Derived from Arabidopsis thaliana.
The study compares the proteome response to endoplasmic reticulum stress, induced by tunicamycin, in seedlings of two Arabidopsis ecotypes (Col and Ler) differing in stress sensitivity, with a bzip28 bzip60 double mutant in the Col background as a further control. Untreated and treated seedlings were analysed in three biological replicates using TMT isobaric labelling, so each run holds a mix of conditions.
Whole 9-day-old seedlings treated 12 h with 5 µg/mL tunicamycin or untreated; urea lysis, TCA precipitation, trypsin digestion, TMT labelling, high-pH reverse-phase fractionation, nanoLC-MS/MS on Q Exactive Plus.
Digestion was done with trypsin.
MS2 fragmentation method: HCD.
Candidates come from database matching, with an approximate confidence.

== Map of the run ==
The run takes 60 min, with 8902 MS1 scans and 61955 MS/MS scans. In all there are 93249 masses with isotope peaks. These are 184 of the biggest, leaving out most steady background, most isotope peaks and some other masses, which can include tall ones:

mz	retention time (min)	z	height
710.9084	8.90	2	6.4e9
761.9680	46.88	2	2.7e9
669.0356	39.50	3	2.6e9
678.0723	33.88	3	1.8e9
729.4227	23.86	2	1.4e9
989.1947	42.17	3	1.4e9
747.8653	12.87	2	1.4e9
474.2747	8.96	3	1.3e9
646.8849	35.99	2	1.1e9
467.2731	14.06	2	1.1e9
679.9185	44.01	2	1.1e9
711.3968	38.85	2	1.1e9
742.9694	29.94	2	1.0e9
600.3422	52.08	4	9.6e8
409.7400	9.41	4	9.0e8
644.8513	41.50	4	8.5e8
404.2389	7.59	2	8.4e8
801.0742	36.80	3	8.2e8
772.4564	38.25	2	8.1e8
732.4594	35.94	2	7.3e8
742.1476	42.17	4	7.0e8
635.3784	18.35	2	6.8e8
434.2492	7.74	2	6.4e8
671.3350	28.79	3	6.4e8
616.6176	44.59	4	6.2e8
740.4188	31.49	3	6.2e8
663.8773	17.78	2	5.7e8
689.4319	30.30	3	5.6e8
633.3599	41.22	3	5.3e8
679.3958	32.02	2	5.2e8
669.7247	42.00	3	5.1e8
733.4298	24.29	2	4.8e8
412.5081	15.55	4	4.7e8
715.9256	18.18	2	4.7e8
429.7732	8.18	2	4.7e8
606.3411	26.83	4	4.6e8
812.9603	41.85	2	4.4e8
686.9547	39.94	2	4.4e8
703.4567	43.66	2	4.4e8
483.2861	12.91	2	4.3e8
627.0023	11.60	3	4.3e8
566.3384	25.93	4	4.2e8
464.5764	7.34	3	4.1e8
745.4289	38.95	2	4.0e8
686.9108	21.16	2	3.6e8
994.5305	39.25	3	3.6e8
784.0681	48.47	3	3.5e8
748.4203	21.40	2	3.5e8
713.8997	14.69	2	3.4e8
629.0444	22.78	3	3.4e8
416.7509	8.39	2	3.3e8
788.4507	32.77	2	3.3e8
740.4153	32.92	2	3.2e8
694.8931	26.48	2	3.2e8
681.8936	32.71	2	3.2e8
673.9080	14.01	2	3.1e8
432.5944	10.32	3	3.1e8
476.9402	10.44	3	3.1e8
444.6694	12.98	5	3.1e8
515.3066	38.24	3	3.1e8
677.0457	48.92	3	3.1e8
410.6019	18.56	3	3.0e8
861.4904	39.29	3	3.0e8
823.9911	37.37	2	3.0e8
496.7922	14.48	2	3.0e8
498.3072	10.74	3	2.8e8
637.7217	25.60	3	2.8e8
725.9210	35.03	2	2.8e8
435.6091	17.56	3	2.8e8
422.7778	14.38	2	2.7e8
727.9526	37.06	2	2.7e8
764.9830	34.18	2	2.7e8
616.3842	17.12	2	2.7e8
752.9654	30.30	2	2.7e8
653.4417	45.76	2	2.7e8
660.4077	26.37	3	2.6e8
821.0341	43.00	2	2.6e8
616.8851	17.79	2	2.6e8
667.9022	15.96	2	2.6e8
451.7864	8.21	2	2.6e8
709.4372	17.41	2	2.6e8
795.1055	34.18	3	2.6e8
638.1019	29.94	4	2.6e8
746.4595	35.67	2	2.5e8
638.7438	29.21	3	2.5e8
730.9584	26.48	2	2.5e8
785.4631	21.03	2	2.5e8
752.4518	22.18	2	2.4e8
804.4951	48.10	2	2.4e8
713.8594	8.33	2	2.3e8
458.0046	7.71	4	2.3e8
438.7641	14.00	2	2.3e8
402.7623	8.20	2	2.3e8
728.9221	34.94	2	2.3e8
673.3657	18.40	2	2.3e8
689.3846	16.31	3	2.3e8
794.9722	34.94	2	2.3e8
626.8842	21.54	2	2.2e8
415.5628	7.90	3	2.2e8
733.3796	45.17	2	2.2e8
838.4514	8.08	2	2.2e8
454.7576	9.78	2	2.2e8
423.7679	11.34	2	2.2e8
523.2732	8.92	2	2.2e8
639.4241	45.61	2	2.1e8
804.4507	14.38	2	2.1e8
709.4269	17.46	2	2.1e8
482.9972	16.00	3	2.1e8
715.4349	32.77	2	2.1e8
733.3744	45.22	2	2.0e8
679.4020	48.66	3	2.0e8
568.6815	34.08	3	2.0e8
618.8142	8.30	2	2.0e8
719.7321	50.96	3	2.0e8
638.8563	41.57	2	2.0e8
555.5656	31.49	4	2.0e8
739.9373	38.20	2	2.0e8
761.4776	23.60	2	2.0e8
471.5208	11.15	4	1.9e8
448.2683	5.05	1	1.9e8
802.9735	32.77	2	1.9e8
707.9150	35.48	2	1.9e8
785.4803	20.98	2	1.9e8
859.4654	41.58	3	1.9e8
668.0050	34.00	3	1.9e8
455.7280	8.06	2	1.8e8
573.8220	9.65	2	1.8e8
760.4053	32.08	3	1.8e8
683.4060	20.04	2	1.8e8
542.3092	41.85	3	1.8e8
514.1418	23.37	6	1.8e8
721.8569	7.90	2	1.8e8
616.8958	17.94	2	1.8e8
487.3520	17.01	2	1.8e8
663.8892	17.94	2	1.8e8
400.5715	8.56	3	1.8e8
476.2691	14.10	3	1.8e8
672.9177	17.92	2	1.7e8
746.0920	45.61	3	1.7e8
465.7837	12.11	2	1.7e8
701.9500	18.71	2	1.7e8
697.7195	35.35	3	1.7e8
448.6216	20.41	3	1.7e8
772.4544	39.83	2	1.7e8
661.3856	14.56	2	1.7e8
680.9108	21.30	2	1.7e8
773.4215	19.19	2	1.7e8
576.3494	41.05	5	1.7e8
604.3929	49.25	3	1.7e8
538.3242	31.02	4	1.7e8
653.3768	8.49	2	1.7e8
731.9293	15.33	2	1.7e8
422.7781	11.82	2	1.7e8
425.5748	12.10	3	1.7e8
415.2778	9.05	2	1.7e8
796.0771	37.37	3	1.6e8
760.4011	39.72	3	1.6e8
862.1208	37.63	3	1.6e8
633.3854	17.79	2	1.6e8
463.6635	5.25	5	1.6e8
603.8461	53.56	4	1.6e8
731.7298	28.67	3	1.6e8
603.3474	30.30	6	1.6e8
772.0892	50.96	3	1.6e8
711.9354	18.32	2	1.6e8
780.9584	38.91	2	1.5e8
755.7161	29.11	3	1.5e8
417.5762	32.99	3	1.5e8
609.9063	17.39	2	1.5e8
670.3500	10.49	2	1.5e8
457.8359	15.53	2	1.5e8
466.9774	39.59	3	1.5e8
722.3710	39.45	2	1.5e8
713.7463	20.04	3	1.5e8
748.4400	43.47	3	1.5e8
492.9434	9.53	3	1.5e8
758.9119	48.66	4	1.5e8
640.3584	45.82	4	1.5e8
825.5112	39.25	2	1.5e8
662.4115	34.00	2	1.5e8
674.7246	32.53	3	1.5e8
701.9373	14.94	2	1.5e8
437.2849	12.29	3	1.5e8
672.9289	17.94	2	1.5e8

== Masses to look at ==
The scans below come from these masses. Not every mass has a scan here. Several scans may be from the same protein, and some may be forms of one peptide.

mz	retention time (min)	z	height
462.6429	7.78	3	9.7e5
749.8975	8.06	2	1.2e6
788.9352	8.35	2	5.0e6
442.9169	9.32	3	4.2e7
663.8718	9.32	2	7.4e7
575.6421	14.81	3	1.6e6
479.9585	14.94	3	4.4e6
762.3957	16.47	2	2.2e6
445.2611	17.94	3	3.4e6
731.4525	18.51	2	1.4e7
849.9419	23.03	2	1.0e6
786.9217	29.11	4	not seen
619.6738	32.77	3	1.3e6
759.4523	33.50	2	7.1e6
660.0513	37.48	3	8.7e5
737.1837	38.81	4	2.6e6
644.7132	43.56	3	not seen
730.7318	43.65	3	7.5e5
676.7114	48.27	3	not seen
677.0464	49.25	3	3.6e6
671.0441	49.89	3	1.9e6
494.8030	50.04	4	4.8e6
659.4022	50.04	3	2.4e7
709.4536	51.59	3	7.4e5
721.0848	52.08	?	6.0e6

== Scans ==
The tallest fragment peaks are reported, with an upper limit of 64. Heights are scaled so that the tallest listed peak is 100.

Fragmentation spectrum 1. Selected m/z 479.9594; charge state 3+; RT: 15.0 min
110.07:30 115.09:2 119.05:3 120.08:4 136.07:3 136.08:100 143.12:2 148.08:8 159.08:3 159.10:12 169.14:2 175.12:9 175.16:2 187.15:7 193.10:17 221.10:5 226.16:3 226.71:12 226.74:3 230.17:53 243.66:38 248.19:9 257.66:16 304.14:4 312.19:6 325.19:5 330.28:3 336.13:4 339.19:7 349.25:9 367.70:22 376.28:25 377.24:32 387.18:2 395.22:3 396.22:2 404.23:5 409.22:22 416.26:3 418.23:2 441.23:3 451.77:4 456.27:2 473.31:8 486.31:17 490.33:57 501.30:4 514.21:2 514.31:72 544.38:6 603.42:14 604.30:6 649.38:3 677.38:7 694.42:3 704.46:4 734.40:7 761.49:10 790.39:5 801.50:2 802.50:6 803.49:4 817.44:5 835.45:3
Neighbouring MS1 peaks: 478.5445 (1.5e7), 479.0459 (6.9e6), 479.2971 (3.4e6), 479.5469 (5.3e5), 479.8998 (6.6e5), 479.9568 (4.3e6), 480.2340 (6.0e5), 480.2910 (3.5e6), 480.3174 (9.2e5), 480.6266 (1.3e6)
Assigned peaks: 376.28 (y1+ +K(+229.16)), 490.33 (y2+ +N), 603.42 (y3+ +I), 704.46 (y4+ +T), 761.49 (y5+ +G), 377.24 (b1+ +(+229.16)-F), 514.31 (b2+ +H), 257.66 (b2++), 677.38 (b3+ +Y), 339.19 (b3++), 734.40 (b4+ +G), 367.70 (b4++), 835.45 (b5+ +T), 418.23 (b5++), 817.44 (b5-H2O+), 409.22 (b5-H2O++), 349.25 (a1+), 486.31 (a2+), 649.38 (a3+), 159.08 (internal-GT), 193.10 (internal-YG-CO), 221.10 (internal-YG), 110.07 (imm(H)), 120.08 (imm(F)), 136.08 (imm(Y)), 230.17 (intact tag)
Putative IDs: {"(+229.16)-FHYGTINK(+229.16)": "confident, 99%"}
Source protein: Nudix hydrolase 23, chloroplastic (NUDT23, P93740)

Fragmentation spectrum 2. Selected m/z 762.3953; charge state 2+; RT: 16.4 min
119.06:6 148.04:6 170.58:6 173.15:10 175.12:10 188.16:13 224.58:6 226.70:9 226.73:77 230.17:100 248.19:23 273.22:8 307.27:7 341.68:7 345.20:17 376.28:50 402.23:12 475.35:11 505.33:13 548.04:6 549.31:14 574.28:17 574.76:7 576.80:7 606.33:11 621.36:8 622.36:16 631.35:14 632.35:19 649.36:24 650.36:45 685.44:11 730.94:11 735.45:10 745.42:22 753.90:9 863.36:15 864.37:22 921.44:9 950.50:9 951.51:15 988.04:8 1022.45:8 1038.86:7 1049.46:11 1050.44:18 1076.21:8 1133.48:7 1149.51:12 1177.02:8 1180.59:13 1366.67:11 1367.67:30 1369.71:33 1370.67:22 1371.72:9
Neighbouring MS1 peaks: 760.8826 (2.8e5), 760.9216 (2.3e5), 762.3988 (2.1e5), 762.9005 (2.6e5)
Assigned peaks: 376.28 (y1+ +K(+229.16)), 475.35 (y2+ +V), 950.50 (y5+ +C(+57.02)EW), 345.20 (b1+ +(+229.16)-D), 402.23 (b2+ +G), 574.28 (b4+ +GD), 863.36 (b6+ +C(+57.02)E), 230.17 (intact tag)
Putative IDs: {"(+229.16)-DGGDC(+57.02)EWVK(+229.16)": "confident, 99%"}
Source protein: Signal recognition particle 43 kDa protein, chloroplastic (CAO, O22265)

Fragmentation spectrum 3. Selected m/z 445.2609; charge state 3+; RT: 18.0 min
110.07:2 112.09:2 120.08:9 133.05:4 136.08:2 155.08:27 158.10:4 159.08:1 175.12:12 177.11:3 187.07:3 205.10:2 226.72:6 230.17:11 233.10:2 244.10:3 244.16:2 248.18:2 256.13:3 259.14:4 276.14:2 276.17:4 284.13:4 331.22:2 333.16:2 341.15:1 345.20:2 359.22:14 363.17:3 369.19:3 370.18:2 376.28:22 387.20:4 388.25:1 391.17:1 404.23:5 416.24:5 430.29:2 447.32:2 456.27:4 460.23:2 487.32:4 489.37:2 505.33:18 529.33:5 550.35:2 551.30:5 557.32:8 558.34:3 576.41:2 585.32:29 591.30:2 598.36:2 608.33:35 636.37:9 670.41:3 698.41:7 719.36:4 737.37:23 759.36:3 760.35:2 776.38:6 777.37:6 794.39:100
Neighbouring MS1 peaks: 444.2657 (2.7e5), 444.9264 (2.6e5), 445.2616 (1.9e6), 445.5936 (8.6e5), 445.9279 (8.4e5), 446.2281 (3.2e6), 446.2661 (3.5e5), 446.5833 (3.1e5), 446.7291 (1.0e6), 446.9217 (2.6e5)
Assigned peaks: 376.28 (y1+ +K(+229.16)), 505.33 (y2+ +E), 636.37 (y3+ +M), 359.22 (b1+ +(+229.16)-E), 456.27 (b2+ +P), 585.32 (b3+ +E), 698.41 (b4+ +I), 487.32 (y2-H2O+), 244.16 (y2-H2O++), 331.22 (a1+), 557.32 (a3+), 670.41 (a4+), 230.17 (intact tag), 558.34 (a3+ isotope)
Putative IDs: {"(+229.16)-EPEIMEK(+229.16)": "confident, 99%"}
Source protein: hypothetical protein (AXX17_At3g48390, A0A384LEC5)

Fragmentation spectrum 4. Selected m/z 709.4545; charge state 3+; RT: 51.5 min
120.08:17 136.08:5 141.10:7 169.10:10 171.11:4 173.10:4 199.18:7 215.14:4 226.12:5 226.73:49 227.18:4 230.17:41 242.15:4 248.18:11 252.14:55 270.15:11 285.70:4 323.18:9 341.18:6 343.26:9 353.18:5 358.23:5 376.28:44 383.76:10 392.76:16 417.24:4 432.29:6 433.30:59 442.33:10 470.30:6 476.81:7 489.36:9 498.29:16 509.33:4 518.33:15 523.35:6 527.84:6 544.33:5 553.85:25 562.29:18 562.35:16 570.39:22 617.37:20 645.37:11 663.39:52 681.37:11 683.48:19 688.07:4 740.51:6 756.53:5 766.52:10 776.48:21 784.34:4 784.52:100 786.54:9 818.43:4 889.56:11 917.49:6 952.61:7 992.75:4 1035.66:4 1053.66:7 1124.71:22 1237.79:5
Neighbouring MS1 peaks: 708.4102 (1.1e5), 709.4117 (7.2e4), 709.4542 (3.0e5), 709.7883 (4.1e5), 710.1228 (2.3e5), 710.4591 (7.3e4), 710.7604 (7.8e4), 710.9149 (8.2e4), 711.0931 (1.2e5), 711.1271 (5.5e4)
Assigned peaks: 376.28 (y1+ +K(+229.16)), 433.30 (y2+ +G), 562.35 (y3+ +E), 663.39 (y4+ +T), 776.48 (y5+ +L), 889.56 (y6+ +L), 343.26 (b1+ +(+229.16)-L), 442.33 (b2+ +V), 570.39 (b3+ +Q), 683.48 (b4+ +L), 784.52 (b5+ +T), 952.61 (b7+ +PA), 1053.66 (b8+ +T), 1124.71 (b9+ +A), 1237.79 (b10+ +I), 544.33 (y3-H2O+), 766.52 (b5-H2O+), 1035.66 (b8-H2O+), 756.53 (a5+), 141.10 (internal-PA-CO), 169.10 (internal-PA), 173.10 (internal-AT), 199.18 (internal-IL-CO), 215.14 (internal-LT), 227.18 (internal-IL), 242.15 (internal-QL), 252.14 (internal-TPA-H2O), 270.15 (internal-TPA), 341.18 (internal-PATA), 230.17 (intact tag)
Putative IDs: {"(+229.16)-LVQLTPATAILLTEGK(+229.16)": "confident, 99%"}
Source protein: Copper-transporting ATPase RAN1 (RAN1, Q9S7J8)

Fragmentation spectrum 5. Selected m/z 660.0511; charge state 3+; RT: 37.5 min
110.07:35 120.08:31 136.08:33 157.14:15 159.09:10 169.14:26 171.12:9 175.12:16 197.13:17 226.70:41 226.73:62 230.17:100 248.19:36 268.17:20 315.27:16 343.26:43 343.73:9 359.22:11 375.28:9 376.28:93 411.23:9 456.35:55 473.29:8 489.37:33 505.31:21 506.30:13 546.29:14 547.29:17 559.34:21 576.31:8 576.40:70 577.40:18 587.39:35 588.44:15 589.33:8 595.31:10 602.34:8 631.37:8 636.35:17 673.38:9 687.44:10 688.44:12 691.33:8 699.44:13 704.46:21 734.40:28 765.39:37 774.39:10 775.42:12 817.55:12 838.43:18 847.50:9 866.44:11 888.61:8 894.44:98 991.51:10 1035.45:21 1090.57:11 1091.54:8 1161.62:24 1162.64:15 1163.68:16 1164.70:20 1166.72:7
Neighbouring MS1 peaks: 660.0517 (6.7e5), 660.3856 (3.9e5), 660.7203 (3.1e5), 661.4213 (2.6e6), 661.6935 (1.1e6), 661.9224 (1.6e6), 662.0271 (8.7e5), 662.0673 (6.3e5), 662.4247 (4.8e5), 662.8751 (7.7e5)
Assigned peaks: 376.28 (y1+ +K(+229.16)), 489.37 (y2+ +I), 576.40 (y3+ +S), 704.46 (y4+ +Q), 817.55 (y5+ +L), 888.61 (y6+ +A), 505.31 (b2+ +(+229.16)-FQ), 636.35 (b3+ +M), 765.39 (b4+ +E), 894.44 (b5+ +E), 991.51 (b6+ +P), 1090.57 (b7+ +V), 1161.62 (b8+ +A), 687.44 (y4-NH3+), 343.73 (y4-H2O++), 866.44 (a5+), 268.17 (internal-PVA), 120.08 (imm(F)), 230.17 (intact tag), 577.40 (y3+ isotope)
Putative IDs: {"(+229.16)-FQMEEPVALQSIK(+229.16)": "confident, 99%"}
Source protein: hypothetical protein (AT9943_LOCUS1679, A0A7G2DXE0)

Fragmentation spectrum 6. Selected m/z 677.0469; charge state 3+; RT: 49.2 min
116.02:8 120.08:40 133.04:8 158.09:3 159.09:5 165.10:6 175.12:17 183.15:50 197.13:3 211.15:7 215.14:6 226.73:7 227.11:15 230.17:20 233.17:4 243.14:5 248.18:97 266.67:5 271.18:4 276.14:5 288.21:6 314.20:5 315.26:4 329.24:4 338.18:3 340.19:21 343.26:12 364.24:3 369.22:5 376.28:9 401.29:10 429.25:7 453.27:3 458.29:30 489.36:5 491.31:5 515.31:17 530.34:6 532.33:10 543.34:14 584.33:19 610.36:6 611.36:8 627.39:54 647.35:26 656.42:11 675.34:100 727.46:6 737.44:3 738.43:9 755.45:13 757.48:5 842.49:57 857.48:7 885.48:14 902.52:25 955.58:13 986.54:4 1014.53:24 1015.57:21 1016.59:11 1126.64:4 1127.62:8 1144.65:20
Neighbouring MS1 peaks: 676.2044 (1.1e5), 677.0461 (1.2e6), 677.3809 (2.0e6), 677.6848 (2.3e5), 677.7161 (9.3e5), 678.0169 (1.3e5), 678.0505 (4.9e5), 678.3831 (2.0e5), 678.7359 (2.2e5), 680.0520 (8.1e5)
Assigned peaks: 175.12 (y1+ +R), 288.21 (y2+ +L), 401.29 (y3+ +I), 530.34 (y4+ +E), 627.39 (y5+ +P), 314.20 (y5++), 755.45 (y6+ +Q), 902.52 (y7+ +F), 1144.65 (y9+ +EL), 343.26 (b1+ +(+229.16)-L), 458.29 (b2+ +N(+0.98)), 515.31 (b3+ +G), 675.34 (b4+ +C(+57.02)), 885.48 (b6+ +PI), 1014.53 (b7+ +E), 1127.62 (b8+ +L), 158.09 (y1-NH3+), 271.18 (y2-NH3+), 610.36 (y5-NH3+), 737.44 (y6-H2O+), 738.43 (y6-NH3+), 369.22 (y6-H2O++), 1126.64 (y9-H2O+), 315.26 (a1+), 647.35 (a4+), 857.48 (a6+), 986.54 (a7+), 183.15 (internal-PI-CO), 211.15 (internal-PI), 215.14 (internal-IE-CO), 227.11 (internal-PE), 243.14 (internal-IE), 276.14 (internal-FQ), 340.19 (internal-PIE), 453.27 (internal-PIEL), 120.08 (imm(F)), 133.04 (imm(C(cam))), 230.17 (intact tag)
Putative IDs: {"(+229.16)-LN(+0.98)GC(+57.02)PIELFQPEILR": "confident, 99%"}
Source protein: Small ribosomal subunit protein uS9z (RPS16A, Q9SK22) (or a close relative)

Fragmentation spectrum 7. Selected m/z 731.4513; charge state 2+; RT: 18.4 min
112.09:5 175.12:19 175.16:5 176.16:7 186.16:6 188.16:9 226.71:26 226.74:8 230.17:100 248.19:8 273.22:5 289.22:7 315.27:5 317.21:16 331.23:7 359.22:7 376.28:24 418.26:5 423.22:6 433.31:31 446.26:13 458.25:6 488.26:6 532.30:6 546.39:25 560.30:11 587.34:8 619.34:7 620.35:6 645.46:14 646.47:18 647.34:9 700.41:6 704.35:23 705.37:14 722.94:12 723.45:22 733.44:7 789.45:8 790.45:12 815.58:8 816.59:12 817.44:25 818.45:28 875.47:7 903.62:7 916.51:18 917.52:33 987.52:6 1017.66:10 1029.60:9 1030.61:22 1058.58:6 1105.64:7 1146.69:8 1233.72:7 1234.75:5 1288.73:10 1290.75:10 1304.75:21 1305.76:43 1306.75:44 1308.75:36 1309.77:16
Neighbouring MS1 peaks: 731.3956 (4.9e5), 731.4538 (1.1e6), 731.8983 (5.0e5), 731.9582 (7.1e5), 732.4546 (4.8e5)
Assigned peaks: 376.28 (y1+ +K(+229.16)), 433.31 (y2+ +G), 546.39 (y3+ +L), 645.46 (y4+ +V), 815.58 (y6+ +GI), 317.21 (b1+ +(+229.16)-S), 446.26 (b2+ +E), 560.30 (b3+ +N), 647.34 (b4+ +S), 704.35 (b5+ +G), 817.44 (b6+ +I), 916.51 (b7+ +V), 1029.60 (b8+ +L), 289.22 (a1+), 418.26 (a2+), 532.30 (a3+), 619.34 (a4+), 789.45 (a6+), 722.94 (precursor-NH3++), 230.17 (intact tag), 620.35 (a4+ isotope)
Putative IDs: {"(+229.16)-SENSGIVLGK(+229.16)": "confident, 99%"}
Source protein: Methylthioalkylmalate synthase 3, chloroplastic (MAM3, Q9FN52)

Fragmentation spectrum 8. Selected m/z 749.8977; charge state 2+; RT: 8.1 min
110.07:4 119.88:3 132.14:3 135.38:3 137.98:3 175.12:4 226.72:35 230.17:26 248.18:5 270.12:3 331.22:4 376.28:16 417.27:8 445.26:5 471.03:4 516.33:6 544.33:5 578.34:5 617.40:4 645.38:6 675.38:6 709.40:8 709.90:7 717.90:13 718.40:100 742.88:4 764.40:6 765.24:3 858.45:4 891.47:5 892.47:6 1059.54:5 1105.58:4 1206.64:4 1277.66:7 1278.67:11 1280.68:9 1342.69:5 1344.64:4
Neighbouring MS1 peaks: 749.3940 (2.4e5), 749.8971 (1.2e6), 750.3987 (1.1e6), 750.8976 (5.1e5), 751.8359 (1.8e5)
Assigned peaks: no assignments
Putative IDs: not identified

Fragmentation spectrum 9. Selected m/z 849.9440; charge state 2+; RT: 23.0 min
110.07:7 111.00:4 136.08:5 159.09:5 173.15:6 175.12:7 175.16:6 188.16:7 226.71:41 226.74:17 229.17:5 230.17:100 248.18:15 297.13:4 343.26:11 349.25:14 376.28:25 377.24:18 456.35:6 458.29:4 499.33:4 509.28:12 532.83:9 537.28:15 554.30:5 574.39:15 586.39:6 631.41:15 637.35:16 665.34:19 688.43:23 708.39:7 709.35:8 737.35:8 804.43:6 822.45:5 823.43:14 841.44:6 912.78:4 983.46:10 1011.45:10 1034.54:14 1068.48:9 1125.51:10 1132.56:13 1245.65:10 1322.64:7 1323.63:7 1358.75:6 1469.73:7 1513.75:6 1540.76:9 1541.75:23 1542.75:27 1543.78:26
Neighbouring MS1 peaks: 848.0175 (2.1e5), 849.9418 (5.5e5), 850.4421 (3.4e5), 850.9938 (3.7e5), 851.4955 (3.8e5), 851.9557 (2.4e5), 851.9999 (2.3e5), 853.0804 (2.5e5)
Assigned peaks: 376.28 (y1+ +K(+229.16)), 574.39 (y3+ +PT), 631.41 (y4+ +G), 688.43 (y5+ +G), 1034.54 (y7+ +WC(+57.02)), 1322.64 (y9+ +C(+57.02)Q), 377.24 (b1+ +(+229.16)-F), 537.28 (b2+ +C(+57.02)), 665.34 (b3+ +Q), 1011.45 (b5+ +WC(+57.02)), 1068.48 (b6+ +G), 1125.51 (b7+ +G), 1323.63 (b9+ +PT), 349.25 (a1+), 509.28 (a2+), 637.35 (a3+), 983.46 (a5+), 841.44 (precursor-NH3++), 159.09 (imm(W)), 230.17 (intact tag)
Putative IDs: {"(+229.16)-FC(+57.02)QWC(+57.02)GGPTK(+229.16)": "confident, 99%"}
Source protein: Nudix hydrolase 23, chloroplastic (NUDT23, P93740)

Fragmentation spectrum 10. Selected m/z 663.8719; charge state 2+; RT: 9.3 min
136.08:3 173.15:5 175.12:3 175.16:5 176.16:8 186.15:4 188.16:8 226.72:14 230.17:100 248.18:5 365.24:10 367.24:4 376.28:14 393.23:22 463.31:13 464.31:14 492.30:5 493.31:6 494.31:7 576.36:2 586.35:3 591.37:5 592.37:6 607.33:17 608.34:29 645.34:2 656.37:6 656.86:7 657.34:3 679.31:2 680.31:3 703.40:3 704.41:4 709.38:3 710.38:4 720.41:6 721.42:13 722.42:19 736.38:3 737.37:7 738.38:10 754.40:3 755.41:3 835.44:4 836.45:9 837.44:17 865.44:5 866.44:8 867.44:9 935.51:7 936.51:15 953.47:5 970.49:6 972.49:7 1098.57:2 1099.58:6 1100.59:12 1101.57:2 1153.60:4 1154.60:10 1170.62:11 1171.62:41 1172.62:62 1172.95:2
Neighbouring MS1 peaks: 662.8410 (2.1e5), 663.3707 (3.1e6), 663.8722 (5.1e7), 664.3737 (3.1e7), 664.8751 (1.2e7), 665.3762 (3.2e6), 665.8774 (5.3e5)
Assigned peaks: 376.28 (y1+ +K(+229.16)), 463.31 (y2+ +S), 591.37 (y3+ +Q), 720.41 (y4+ +E), 835.44 (y5+ +D), 393.23 (b1+ +(+229.16)-Y), 492.30 (b2+ +V), 607.33 (b3+ +D), 736.38 (b4+ +E), 365.24 (a1+), 464.31 (a2+), 136.08 (imm(Y)), 230.17 (intact tag)
Putative IDs: {"(+229.16)-YVDEQSK(+229.16)": "confident, 99%"}
Source protein: Small ribosomal subunit protein uS9z (RPS16A, Q9SK22) (or a close relative)

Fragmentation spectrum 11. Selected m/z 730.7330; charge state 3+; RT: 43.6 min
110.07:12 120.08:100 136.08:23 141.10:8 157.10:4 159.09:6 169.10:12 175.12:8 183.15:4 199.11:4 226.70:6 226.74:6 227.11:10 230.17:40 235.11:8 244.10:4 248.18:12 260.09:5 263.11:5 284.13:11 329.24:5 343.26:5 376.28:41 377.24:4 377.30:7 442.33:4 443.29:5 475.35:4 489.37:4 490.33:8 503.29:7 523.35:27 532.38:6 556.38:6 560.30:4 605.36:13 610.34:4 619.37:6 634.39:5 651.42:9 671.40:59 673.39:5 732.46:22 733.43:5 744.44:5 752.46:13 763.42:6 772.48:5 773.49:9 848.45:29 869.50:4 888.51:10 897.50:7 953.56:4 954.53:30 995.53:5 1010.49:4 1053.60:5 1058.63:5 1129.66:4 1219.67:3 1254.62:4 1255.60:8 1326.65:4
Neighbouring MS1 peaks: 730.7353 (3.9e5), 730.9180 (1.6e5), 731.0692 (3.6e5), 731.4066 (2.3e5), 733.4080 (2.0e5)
Assigned peaks: 376.28 (y1+ +K(+229.16)), 523.35 (y2+ +F), 651.42 (y3+ +Q), 752.46 (y4+ +T), 377.24 (b1+ +(+229.16)-F), 490.33 (b2+ +L), 605.36 (b3+ +D), 733.43 (b4+ +Q), 848.45 (b5+ +D), 995.53 (b6+ +F), 1254.62 (b9+ +SGD), 634.39 (y3-NH3+), 244.10 (internal-GDA), 260.09 (internal-SGD), 120.08 (imm(F)), 230.17 (intact tag)
Putative IDs: {"(+229.16)-FLDQDFSGDALTQFK(+229.16)": "confident, 99%"}
Source protein: non-specific serine/threonine protein kinase (AT9943_LOCUS18925, A0A7G2F6V9)

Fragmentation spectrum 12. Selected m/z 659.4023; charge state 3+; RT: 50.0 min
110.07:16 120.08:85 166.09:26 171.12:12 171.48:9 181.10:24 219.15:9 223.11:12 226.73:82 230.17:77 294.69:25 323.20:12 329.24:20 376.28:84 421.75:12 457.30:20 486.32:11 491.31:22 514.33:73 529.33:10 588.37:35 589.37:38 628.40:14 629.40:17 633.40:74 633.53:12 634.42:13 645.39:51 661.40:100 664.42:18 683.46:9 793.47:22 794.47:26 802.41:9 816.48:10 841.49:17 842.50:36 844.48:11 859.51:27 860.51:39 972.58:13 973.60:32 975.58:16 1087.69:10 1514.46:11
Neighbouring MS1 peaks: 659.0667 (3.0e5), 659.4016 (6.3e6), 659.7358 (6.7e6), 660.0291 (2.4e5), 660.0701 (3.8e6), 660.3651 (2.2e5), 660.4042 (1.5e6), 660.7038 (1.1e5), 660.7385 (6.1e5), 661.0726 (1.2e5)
Assigned peaks: 376.28 (y1+ +K(+229.16)), 491.31 (y2+ +D), 588.37 (y3+ +P), 294.69 (y3++), 645.39 (y4+ +G), 323.20 (y4++), 329.24 (b1+ +(+229.16)-V), 457.30 (b2+ +Q), 514.33 (b3+ +G), 661.40 (b4+ +F), 859.51 (b6+ +PT), 972.58 (b7+ +I), 841.49 (b6-H2O+), 633.40 (a4+), 120.08 (imm(F)), 230.17 (intact tag), 634.42 (a4+ isotope)
Putative IDs: {"(+229.16)-VQGFPTILVFGPDK(+229.16)": "confident, 99%"}
Source protein: Protein disulfide-isomerase 2-3 (PDIL2-3, O48773)

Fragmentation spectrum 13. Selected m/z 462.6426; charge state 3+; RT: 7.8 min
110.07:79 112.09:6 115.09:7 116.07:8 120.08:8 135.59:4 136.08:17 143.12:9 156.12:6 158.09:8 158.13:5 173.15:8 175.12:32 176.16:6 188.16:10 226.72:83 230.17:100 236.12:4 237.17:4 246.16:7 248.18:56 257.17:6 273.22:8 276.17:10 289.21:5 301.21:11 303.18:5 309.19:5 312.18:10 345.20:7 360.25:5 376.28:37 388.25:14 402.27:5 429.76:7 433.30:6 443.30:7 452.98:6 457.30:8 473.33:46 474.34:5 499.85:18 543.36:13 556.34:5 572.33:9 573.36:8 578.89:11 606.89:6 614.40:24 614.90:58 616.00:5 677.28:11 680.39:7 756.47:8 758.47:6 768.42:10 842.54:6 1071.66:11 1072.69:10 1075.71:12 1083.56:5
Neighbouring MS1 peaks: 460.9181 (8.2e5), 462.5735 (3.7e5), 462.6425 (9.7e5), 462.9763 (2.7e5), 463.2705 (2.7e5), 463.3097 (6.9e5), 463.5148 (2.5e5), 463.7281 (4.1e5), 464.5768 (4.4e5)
Assigned peaks: 376.28 (y1+ +K(+229.16)), 473.33 (y2+ +P), 237.17 (y2++), 499.85 (y5++ +PAK(+229.16)), 543.36 (y6++ +S), 301.21 (b1+ +(+229.16)-A), 388.25 (b2+ +S), 556.34 (b4+ +PA), 457.30 (b5++ +K(+229.16)), 273.22 (a1+), 360.25 (a2+), 230.17 (intact tag), 474.34 (y2+ isotope)
Putative IDs: {"(+229.16)-ASPAK(+229.16)PK(+229.16)": "leaning, 80%", "none of these": "doubtful, 20%"}
Source protein: At1g13730 (At1g13730, Q9LMX6), if the peptide is right

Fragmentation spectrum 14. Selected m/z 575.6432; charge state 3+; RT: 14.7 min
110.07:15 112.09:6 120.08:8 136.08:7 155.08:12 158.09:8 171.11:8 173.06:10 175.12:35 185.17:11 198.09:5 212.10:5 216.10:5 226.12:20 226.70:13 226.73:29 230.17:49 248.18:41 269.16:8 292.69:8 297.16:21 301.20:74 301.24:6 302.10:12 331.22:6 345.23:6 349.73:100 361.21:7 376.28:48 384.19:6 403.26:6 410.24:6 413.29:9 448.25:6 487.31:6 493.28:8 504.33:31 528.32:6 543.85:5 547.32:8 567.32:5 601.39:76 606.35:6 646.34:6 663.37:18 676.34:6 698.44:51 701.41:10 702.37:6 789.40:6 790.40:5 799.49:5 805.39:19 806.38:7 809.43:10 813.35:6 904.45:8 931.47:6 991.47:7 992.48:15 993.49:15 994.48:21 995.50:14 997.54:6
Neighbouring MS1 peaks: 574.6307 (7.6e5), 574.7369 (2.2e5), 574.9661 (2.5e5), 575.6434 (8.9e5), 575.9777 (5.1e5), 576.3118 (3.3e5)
Assigned peaks: 376.28 (y1+ +K(+229.16)), 504.33 (y2+ +Q), 601.39 (y3+ +P), 301.20 (y3++), 698.44 (y4+ +P), 349.73 (y4++), 799.49 (y5+ +T), 173.06 (b2+ +DG), 302.10 (b3+ +E), 813.35 (b9+), 487.31 (y2-NH3+), 292.69 (y3-NH3++), 155.08 (internal-PG), 198.09 (internal-QS-H2O), 216.10 (internal-QS), 226.12 (internal-PQ), 297.16 (internal-PGAA), 410.24 (internal-PGAAL), 230.17 (intact tag)
Putative IDs: {"DGEQSPGAALTPPQK(+229.16)": "confident, 99%"}
Source protein: Methylthioalkylmalate synthase 3, chloroplastic (MAM3, Q9FN52)

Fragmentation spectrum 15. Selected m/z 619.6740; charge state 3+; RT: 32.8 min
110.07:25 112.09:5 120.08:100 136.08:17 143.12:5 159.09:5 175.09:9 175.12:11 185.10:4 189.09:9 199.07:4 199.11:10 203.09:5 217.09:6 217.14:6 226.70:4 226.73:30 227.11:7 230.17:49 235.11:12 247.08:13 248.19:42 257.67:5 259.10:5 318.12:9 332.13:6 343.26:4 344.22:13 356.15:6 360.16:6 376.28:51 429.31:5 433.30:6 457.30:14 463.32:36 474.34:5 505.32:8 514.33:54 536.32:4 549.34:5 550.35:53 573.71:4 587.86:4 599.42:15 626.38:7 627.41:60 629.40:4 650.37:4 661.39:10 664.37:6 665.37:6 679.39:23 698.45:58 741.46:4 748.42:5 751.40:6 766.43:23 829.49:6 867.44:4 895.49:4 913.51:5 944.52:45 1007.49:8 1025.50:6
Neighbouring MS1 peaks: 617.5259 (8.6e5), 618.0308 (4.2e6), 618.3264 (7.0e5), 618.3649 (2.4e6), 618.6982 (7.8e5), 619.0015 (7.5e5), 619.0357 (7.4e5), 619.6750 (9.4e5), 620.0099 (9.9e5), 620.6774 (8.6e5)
Assigned peaks: 376.28 (y1+ +K(+229.16)), 463.32 (y2+ +S), 550.35 (y3+ +S), 679.39 (y4+ +E), 766.43 (y5+ +S), 344.22 (b1+ +(+229.16)-N), 457.30 (b2+ +I), 514.33 (b3+ +G), 627.41 (b4+ +I), 698.45 (b5+ +A), 829.49 (b6+ +M), 944.52 (b7+ +D), 661.39 (y4-H2O+), 748.42 (y5-H2O+), 895.49 (y6-H2O+), 429.31 (a2+), 599.42 (a4+), 175.09 (internal-AM-CO), 189.09 (internal-SE-CO), 199.07 (internal-SE-H2O), 203.09 (internal-AM), 217.09 (internal-SE), 235.11 (internal-FS), 247.08 (internal-MD), 318.12 (internal-AMD), 120.08 (imm(F)), 230.17 (intact tag)
Putative IDs: {"(+229.16)-NIGIAMDFSESSK(+229.16)": "confident, 99%"}
Source protein: hypothetical protein (AXX17_At3g48390, A0A384LEC5)

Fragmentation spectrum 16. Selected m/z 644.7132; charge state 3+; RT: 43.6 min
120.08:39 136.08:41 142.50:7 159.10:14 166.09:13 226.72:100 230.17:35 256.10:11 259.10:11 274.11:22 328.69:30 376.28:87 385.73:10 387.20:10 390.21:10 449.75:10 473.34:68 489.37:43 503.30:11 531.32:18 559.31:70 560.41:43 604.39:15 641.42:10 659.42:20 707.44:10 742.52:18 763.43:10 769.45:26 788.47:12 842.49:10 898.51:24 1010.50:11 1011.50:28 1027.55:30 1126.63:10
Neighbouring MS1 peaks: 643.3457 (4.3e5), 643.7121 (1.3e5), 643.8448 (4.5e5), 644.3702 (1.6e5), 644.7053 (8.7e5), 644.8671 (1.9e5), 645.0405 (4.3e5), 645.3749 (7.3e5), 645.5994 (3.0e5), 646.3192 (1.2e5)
Assigned peaks: 376.28 (y1+ +K(+229.16)), 489.37 (y2+ +L), 560.41 (y3+ +A), 707.44 (y4+ +M(+15.99)), 559.31 (b4+), 769.45 (b6+ +PL), 898.51 (b7+ +E), 1027.55 (b8+ +E), 1126.63 (b9+ +V), 742.52 (y5-CH4SO+), 1010.50 (b8-NH3+), 531.32 (a4+), 230.17 (intact tag)
Putative IDs: {"(+229.16)-SGNAPLEEVVM(+15.99)ALK(+229.16)": "confident, 99%"}
Source protein: Methylthioalkylmalate synthase 3, chloroplastic (MAM3, Q9FN52)

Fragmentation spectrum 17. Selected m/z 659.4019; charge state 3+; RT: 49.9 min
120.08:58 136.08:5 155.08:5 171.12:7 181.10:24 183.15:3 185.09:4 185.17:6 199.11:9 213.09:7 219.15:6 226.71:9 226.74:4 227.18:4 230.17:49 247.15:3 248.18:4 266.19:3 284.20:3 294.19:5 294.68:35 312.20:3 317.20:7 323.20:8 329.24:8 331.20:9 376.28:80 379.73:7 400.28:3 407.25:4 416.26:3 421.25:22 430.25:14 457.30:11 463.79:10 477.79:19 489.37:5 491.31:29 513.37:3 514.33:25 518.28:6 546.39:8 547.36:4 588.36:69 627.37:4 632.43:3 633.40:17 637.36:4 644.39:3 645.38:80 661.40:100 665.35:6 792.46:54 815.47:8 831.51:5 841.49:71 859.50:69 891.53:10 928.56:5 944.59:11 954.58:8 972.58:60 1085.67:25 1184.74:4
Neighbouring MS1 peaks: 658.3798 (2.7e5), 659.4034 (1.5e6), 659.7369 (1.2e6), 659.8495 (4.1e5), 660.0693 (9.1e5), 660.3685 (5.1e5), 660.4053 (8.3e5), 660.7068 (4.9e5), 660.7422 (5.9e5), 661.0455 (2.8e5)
Same precursor as scan 12 and at about the same time. The peaks in common include that scan's b6+, b7+, y1+, y2+, y3+, y3++, y4+ and y4++.
Assigned peaks: 376.28 (y1+ +K(+229.16)), 491.31 (y2+ +D), 588.36 (y3+ +P), 294.68 (y3++), 645.38 (y4+ +G), 323.20 (y4++), 792.46 (y5+ +F), 891.53 (y6+ +V), 329.24 (b1+ +(+229.16)-V), 457.30 (b2+ +Q), 514.33 (b3+ +G), 661.40 (b4+ +F), 859.50 (b6+ +PT), 972.58 (b7+ +I), 1085.67 (b8+ +L), 1184.74 (b9+ +V), 627.37 (y4-H2O+), 815.47 (y13-H2O++), 841.49 (b6-H2O+), 633.40 (a4+), 831.51 (a6+), 944.59 (a7+), 155.08 (internal-GP), 171.12 (internal-PT-CO), 181.10 (internal-PT-H2O), 185.09 (internal-PD-CO), 199.11 (internal-PT), 213.09 (internal-PD), 219.15 (internal-VF-CO), 227.18 (internal-IL), 247.15 (internal-VF), 294.19 (internal-PTI-H2O), 312.20 (internal-PTI), 120.08 (imm(F)), 230.17 (intact tag)
Putative IDs: {"(+229.16)-VQGFPTILVFGPDK(+229.16)": "confident, 99%"}
Source protein: Protein disulfide-isomerase 2-3 (PDIL2-3, O48773)

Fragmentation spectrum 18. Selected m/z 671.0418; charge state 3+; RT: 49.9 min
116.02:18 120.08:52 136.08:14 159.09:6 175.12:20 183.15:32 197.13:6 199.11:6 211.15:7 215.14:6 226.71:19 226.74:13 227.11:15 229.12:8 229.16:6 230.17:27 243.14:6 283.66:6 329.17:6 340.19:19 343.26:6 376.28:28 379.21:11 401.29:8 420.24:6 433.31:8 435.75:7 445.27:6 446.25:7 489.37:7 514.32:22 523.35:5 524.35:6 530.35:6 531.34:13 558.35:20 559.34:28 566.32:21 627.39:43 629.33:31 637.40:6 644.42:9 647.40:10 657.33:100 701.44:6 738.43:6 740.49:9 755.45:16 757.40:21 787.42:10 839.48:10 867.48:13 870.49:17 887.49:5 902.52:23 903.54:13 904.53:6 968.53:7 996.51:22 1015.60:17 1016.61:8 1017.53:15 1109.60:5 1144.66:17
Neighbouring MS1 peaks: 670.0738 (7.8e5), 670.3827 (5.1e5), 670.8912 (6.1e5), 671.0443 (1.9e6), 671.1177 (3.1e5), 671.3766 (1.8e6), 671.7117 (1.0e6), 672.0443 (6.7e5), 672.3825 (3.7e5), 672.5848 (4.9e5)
Against scan 6, the neutral mass is about 18.02 Da lighter. Shared peaks include that scan's b1+, y1+, y3+, y5+, y6+, y7+ and y9+. Shifted by that mass: scan 6's b4+ to 657.33, b6+ to 867.48, b7+ to 996.51, b8+ to 1109.60.
Assigned peaks: 175.12 (y1+ +R), 401.29 (y3+ +IL), 627.39 (y5+ +PE), 755.45 (y6+ +Q), 902.52 (y7+ +F), 1015.60 (y8+ +L), 1144.66 (y9+ +E), 343.26 (b1+ +(+229.16)-L), 657.33 (b4+ +N(-17.03)GC(+57.02)), 867.48 (b6+ +PI), 996.51 (b7+ +E), 1109.60 (b8+ +L), 738.43 (y6-NH3+), 629.33 (a4+), 839.48 (a6+), 968.53 (a7+), 340.19 (internal-PIE), 120.08 (imm(F)), 230.17 (intact tag), 903.54 (y7+ isotope), 904.53 (y7+ 2nd isotope), 1016.61 (y8+ isotope)
Putative IDs: {"(+229.16)-LN(-17.03)GC(+57.02)PIELFQPEILR": "leaning, 70%", "none of these": "doubtful, 30%"}
Source protein: Small ribosomal subunit protein uS9z (RPS16A, Q9SK22) (or a close relative), if the peptide is right

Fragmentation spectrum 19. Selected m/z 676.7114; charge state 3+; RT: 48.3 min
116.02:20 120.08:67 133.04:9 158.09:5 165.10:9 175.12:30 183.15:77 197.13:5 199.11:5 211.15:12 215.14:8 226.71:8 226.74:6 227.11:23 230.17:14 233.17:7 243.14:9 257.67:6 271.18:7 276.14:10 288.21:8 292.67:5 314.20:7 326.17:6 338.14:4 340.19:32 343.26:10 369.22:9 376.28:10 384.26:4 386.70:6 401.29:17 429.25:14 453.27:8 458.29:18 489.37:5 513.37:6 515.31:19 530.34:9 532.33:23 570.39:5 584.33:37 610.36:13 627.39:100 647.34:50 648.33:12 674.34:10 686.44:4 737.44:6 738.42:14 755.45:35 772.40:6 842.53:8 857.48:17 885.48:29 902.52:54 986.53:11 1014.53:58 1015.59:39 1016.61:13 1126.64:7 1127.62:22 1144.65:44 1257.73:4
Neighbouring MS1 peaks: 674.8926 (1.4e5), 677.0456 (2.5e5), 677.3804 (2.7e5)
Against scan 6, this peptide measures about 1.01 Da lighter. Recurring here: that scan's y2+, y3+, y4+, y5+, y5++, y6+, y7+ and y9+.
Assigned peaks: 175.12 (y1+ +R), 288.21 (y2+ +L), 401.29 (y3+ +I), 530.34 (y4+ +E), 627.39 (y5+ +P), 314.20 (y5++), 755.45 (y6+ +Q), 902.52 (y7+ +F), 1144.65 (y9+ +EL), 1257.73 (y10+ +I), 343.26 (b1+ +(+229.16)-L), 158.09 (y1-NH3+), 271.18 (y2-NH3+), 384.26 (y3-NH3+), 610.36 (y5-NH3+), 737.44 (y6-H2O+), 738.42 (y6-NH3+), 369.22 (y6-H2O++), 1127.62 (y9-NH3+), 183.15 (internal-PI-CO), 199.11 (internal-PE-CO), 211.15 (internal-PI), 215.14 (internal-IE-CO), 227.11 (internal-PE), 243.14 (internal-IE), 276.14 (internal-FQ), 340.19 (internal-PIE), 453.27 (internal-PIEL), 120.08 (imm(F)), 133.04 (imm(C(cam))), 230.17 (intact tag)
Putative IDs: {"(+229.16)-LNGC(+57.02)PIELFQPEILR": "fairly confident, 90%"}
Source protein: Small ribosomal subunit protein uS9z (RPS16A, Q9SK22) (or a close relative)

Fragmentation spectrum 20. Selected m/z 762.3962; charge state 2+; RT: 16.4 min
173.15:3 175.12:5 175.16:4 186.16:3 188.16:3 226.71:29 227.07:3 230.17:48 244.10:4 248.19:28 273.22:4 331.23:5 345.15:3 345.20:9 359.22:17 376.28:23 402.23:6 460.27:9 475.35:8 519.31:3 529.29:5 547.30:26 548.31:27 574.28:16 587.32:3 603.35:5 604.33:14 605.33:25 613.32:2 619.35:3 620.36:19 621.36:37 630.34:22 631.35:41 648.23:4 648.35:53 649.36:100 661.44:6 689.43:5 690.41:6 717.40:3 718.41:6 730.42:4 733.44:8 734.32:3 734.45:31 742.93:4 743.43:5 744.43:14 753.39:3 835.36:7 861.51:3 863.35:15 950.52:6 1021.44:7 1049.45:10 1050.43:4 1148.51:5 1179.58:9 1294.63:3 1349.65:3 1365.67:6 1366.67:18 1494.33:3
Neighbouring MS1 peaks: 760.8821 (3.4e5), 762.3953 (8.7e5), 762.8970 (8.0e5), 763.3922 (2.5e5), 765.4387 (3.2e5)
The same precursor as scan 2 and at about the same time. Shared peaks include scan 2's b1+, b2+, b4+, b6+, y1+, y2+ and y5+.
Assigned peaks: 376.28 (y1+ +K(+229.16)), 475.35 (y2+ +V), 661.44 (y3+ +W), 950.52 (y5+ +C(+57.02)E), 1179.58 (y8+ +GGD), 345.20 (b1+ +(+229.16)-D), 402.23 (b2+ +G), 574.28 (b4+ +GD), 734.32 (b5+ +C(+57.02)), 863.35 (b6+ +E), 1049.45 (b7+ +W), 1148.51 (b8+ +V), 835.36 (a6+), 1021.44 (a7+), 753.39 (precursor-H2O++), 230.17 (intact tag)
Putative IDs: {"(+229.16)-DGGDC(+57.02)EWVK(+229.16)": "fairly confident, 90%"}
Source protein: Signal recognition particle 43 kDa protein, chloroplastic (CAO, O22265)

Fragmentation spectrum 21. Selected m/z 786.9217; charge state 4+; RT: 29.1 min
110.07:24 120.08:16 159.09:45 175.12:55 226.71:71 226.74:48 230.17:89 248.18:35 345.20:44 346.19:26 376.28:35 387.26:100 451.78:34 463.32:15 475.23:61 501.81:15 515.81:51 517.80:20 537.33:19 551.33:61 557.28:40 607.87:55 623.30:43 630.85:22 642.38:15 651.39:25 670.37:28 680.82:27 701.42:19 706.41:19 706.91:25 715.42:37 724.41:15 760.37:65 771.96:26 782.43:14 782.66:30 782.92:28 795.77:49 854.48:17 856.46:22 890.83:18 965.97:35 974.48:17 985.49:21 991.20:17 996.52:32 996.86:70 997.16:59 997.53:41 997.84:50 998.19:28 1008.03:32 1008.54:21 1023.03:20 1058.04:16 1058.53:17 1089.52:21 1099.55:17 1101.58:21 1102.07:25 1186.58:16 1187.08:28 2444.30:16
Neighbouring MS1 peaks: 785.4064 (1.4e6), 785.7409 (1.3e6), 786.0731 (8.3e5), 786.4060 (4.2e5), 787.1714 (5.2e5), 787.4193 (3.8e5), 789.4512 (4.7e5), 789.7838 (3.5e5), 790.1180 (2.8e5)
Assigned peaks: 175.12 (y1+ +R), 346.19 (y3+ +NG), 475.23 (y4+ +E), 760.37 (y7+ +AVD), 623.30 (y11++), 680.82 (y12++ +D), 965.97 (y17++), 1058.04 (y19++ +AL), 1186.58 (y21++ +EQ), 387.26 (b3++ +(+229.16)-K(+229.16)AD), 451.78 (b4++ +E), 515.81 (b5++ +Q), 551.33 (b6++ +A), 607.87 (b7++ +L), 651.39 (b8++ +S), 715.42 (b9++ +Q), 771.96 (b10++ +L), 724.41 (b15+++), 795.77 (b17+++ +VD), 890.83 (b20+++ +AVD), 642.38 (b8-H2O++), 706.41 (b9-H2O++), 706.91 (b9-NH3++), 782.43 (precursor-H2O++++), 782.66 (precursor-NH3++++), 230.17 (intact tag), 782.92 (precursor-NH3++++ isotope), 1058.53 (y19++ isotope), 1187.08 (y21++ isotope)
Putative IDs: {"(+229.16)-K(+229.16)ADEQALSQLLEDRDVDAVDENGR": "confident, 99%"}
Source protein: Signal recognition particle 43 kDa protein, chloroplastic (CAO, O22265)
Another precursor seems to contribute: (+229.16)-DPDLWENPEEFK(+229.16)PER/3 at m/z 787.08, with 557.28 (b3+), 670.37 (b4+), 856.46 (b5+), 985.49 (b6+), 1099.55 (b7+)

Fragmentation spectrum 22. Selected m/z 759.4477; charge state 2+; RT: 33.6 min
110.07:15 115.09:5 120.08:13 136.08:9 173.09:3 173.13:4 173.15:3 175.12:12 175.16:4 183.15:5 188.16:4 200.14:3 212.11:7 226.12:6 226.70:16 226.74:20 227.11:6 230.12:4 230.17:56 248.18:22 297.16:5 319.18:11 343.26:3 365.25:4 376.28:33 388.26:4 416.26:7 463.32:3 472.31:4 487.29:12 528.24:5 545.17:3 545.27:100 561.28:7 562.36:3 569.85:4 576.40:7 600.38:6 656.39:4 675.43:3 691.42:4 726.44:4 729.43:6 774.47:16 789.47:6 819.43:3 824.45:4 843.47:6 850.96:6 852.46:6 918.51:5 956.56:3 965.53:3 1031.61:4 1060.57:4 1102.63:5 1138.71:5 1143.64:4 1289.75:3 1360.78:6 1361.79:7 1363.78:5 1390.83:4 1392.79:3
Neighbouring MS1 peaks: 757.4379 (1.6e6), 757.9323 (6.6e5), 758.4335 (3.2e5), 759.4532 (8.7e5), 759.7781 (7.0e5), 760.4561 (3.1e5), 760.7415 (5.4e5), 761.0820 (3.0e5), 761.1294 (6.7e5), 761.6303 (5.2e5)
Assigned peaks: 376.28 (y1+ +K(+229.16)), 562.36 (y3+ +AD), 675.43 (y4+ +L), 789.47 (y5+ +N), 918.51 (y6+ +E), 1031.61 (y7+ +I), 1102.63 (y8+ +A), 416.26 (b1+ +(+229.16)-W), 487.29 (b2+ +A), 600.38 (b3+ +I), 729.43 (b4+ +E), 843.47 (b5+ +N), 956.56 (b6+ +L), 388.26 (a1+), 230.17 (intact tag)
Putative IDs: {"(+229.16)-WAIENLADK(+229.16)": "confident, 99%"}
Source protein: hypothetical protein (AXX17_At3g48390, A0A384LEC5)

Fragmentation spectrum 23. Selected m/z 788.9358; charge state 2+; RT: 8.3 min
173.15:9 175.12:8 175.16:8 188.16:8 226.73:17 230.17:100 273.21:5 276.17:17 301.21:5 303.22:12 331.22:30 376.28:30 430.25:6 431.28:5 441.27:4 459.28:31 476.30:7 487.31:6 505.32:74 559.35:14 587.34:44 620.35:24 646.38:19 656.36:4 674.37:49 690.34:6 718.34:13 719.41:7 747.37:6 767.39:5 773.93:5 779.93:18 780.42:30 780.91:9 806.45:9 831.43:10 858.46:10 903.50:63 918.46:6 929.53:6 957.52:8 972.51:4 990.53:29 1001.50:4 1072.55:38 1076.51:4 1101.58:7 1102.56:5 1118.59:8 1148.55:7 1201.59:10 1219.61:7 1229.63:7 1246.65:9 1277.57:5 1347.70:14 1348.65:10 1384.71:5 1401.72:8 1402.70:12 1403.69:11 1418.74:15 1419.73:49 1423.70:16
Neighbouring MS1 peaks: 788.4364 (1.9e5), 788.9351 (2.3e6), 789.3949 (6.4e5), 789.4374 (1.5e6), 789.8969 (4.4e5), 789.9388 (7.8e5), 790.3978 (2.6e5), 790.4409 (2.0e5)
Assigned peaks: 376.28 (y1+ +K(+229.16)), 505.32 (y2+ +E), 620.35 (y3+ +D), 719.41 (y4+ +V), 806.45 (y5+ +S), 903.50 (y6+ +P), 990.53 (y7+ +S), 1118.59 (y8+ +Q), 1246.65 (y9+ +Q), 331.22 (b1+ +(+229.16)-T), 459.28 (b2+ +Q), 587.34 (b3+ +Q), 674.37 (b4+ +S), 957.52 (b7+ +PSV), 1072.55 (b8+ +D), 1201.59 (b9+ +E), 487.31 (y2-H2O+), 1229.63 (y9-NH3+), 441.27 (b2-H2O+), 656.36 (b4-H2O+), 303.22 (a1+), 431.28 (a2+), 646.38 (a4+), 929.53 (a7+), 779.93 (precursor-H2O++), 780.42 (precursor-NH3++), 230.17 (intact tag), 780.91 (precursor-NH3++ isotope)
Putative IDs: {"(+229.16)-TQQSPSVDEK(+229.16)": "fairly confident, 90%"}
Source protein: WD-40 repeat-containing protein MSI4 (MSI4, O22607)

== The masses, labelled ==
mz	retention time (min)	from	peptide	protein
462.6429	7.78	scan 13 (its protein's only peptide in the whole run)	(+229.16)-ASPAK(+229.16)PK(+229.16) (uncertain)	At1g13730 (Q9LMX6), if the peptide is right (rests on one peptide)
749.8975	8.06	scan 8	unknown	-
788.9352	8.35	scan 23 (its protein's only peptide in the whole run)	(+229.16)-TQQSPSVDEK(+229.16)	MSI4 (rests on one peptide)
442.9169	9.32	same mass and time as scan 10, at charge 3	(+229.16)-YVDEQSK(+229.16)	RPS16A (or a close relative)
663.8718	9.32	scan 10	(+229.16)-YVDEQSK(+229.16)	RPS16A (or a close relative)
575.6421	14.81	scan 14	DGEQSPGAALTPPQK(+229.16)	MAM3
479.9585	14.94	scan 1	(+229.16)-FHYGTINK(+229.16)	NUDT23
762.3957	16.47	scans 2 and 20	(+229.16)-DGGDC(+57.02)EWVK(+229.16)	CAO
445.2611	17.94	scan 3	(+229.16)-EPEIMEK(+229.16)	hypothetical protein (A0A384LEC5)
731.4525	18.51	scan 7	(+229.16)-SENSGIVLGK(+229.16)	MAM3
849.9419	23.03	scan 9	(+229.16)-FC(+57.02)QWC(+57.02)GGPTK(+229.16)	NUDT23
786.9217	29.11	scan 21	(+229.16)-K(+229.16)ADEQALSQLLEDRDVDAVDENGR	CAO
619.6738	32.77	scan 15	(+229.16)-NIGIAMDFSESSK(+229.16)	hypothetical protein (A0A384LEC5)
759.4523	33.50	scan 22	(+229.16)-WAIENLADK(+229.16)	hypothetical protein (A0A384LEC5)
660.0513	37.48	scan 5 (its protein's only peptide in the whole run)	(+229.16)-FQMEEPVALQSIK(+229.16)	hypothetical protein (A0A7G2DXE0) (rests on one peptide)
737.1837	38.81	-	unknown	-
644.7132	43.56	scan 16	(+229.16)-SGNAPLEEVVM(+15.99)ALK(+229.16)	MAM3
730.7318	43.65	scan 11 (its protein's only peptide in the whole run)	(+229.16)-FLDQDFSGDALTQFK(+229.16)	non-specific serine/threonine protein kinase (A0A7G2F6V9) (rests on one peptide)
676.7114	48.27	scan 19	(+229.16)-LNGC(+57.02)PIELFQPEILR	RPS16A (or a close relative)
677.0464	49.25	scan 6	(+229.16)-LN(+0.98)GC(+57.02)PIELFQPEILR	RPS16A (or a close relative)
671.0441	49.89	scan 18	(+229.16)-LN(-17.03)GC(+57.02)PIELFQPEILR (uncertain)	RPS16A (or a close relative), if the peptide is right
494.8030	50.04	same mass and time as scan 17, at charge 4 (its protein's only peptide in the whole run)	(+229.16)-VQGFPTILVFGPDK(+229.16)	PDIL2-3 (rests on one peptide)
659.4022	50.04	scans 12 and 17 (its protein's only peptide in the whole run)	(+229.16)-VQGFPTILVFGPDK(+229.16)	PDIL2-3 (rests on one peptide)
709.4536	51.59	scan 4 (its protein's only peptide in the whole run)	(+229.16)-LVQLTPATAILLTEGK(+229.16)	RAN1 (rests on one peptide)
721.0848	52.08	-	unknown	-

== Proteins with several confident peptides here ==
- Scans 1 and 9: 2 peptides of Nudix hydrolase 23, chloroplastic (NUDT23, P93740). These scans cover residues 87-96 and 253-260 of its 280 residues.
- Scans 2, 20 and 21: 2 peptides of Signal recognition particle 43 kDa protein, chloroplastic (CAO, O22265). These scans cover residues 138-161 and 293-301 of its 373 residues.
- Scans 3, 15 and 22: 3 peptides of hypothetical protein (AXX17_At3g48390, A0A384LEC5). These scans cover residues 6-18, 23-31 and 68-74 of its 160 residues.
- Scans 6, 10 and 19: 2 peptides of Small ribosomal subunit protein uS9z (RPS16A, Q9SK22). These scans cover residues 34-48 and 99-105 of its 146 residues. Each could also come from a close relative. Scan 18 may belong here too.
- Scans 7, 14 and 16: 3 peptides of Methylthioalkylmalate synthase 3, chloroplastic (MAM3, Q9FN52). These scans cover residues 94-108, 326-339 and 416-425 of its 503 residues.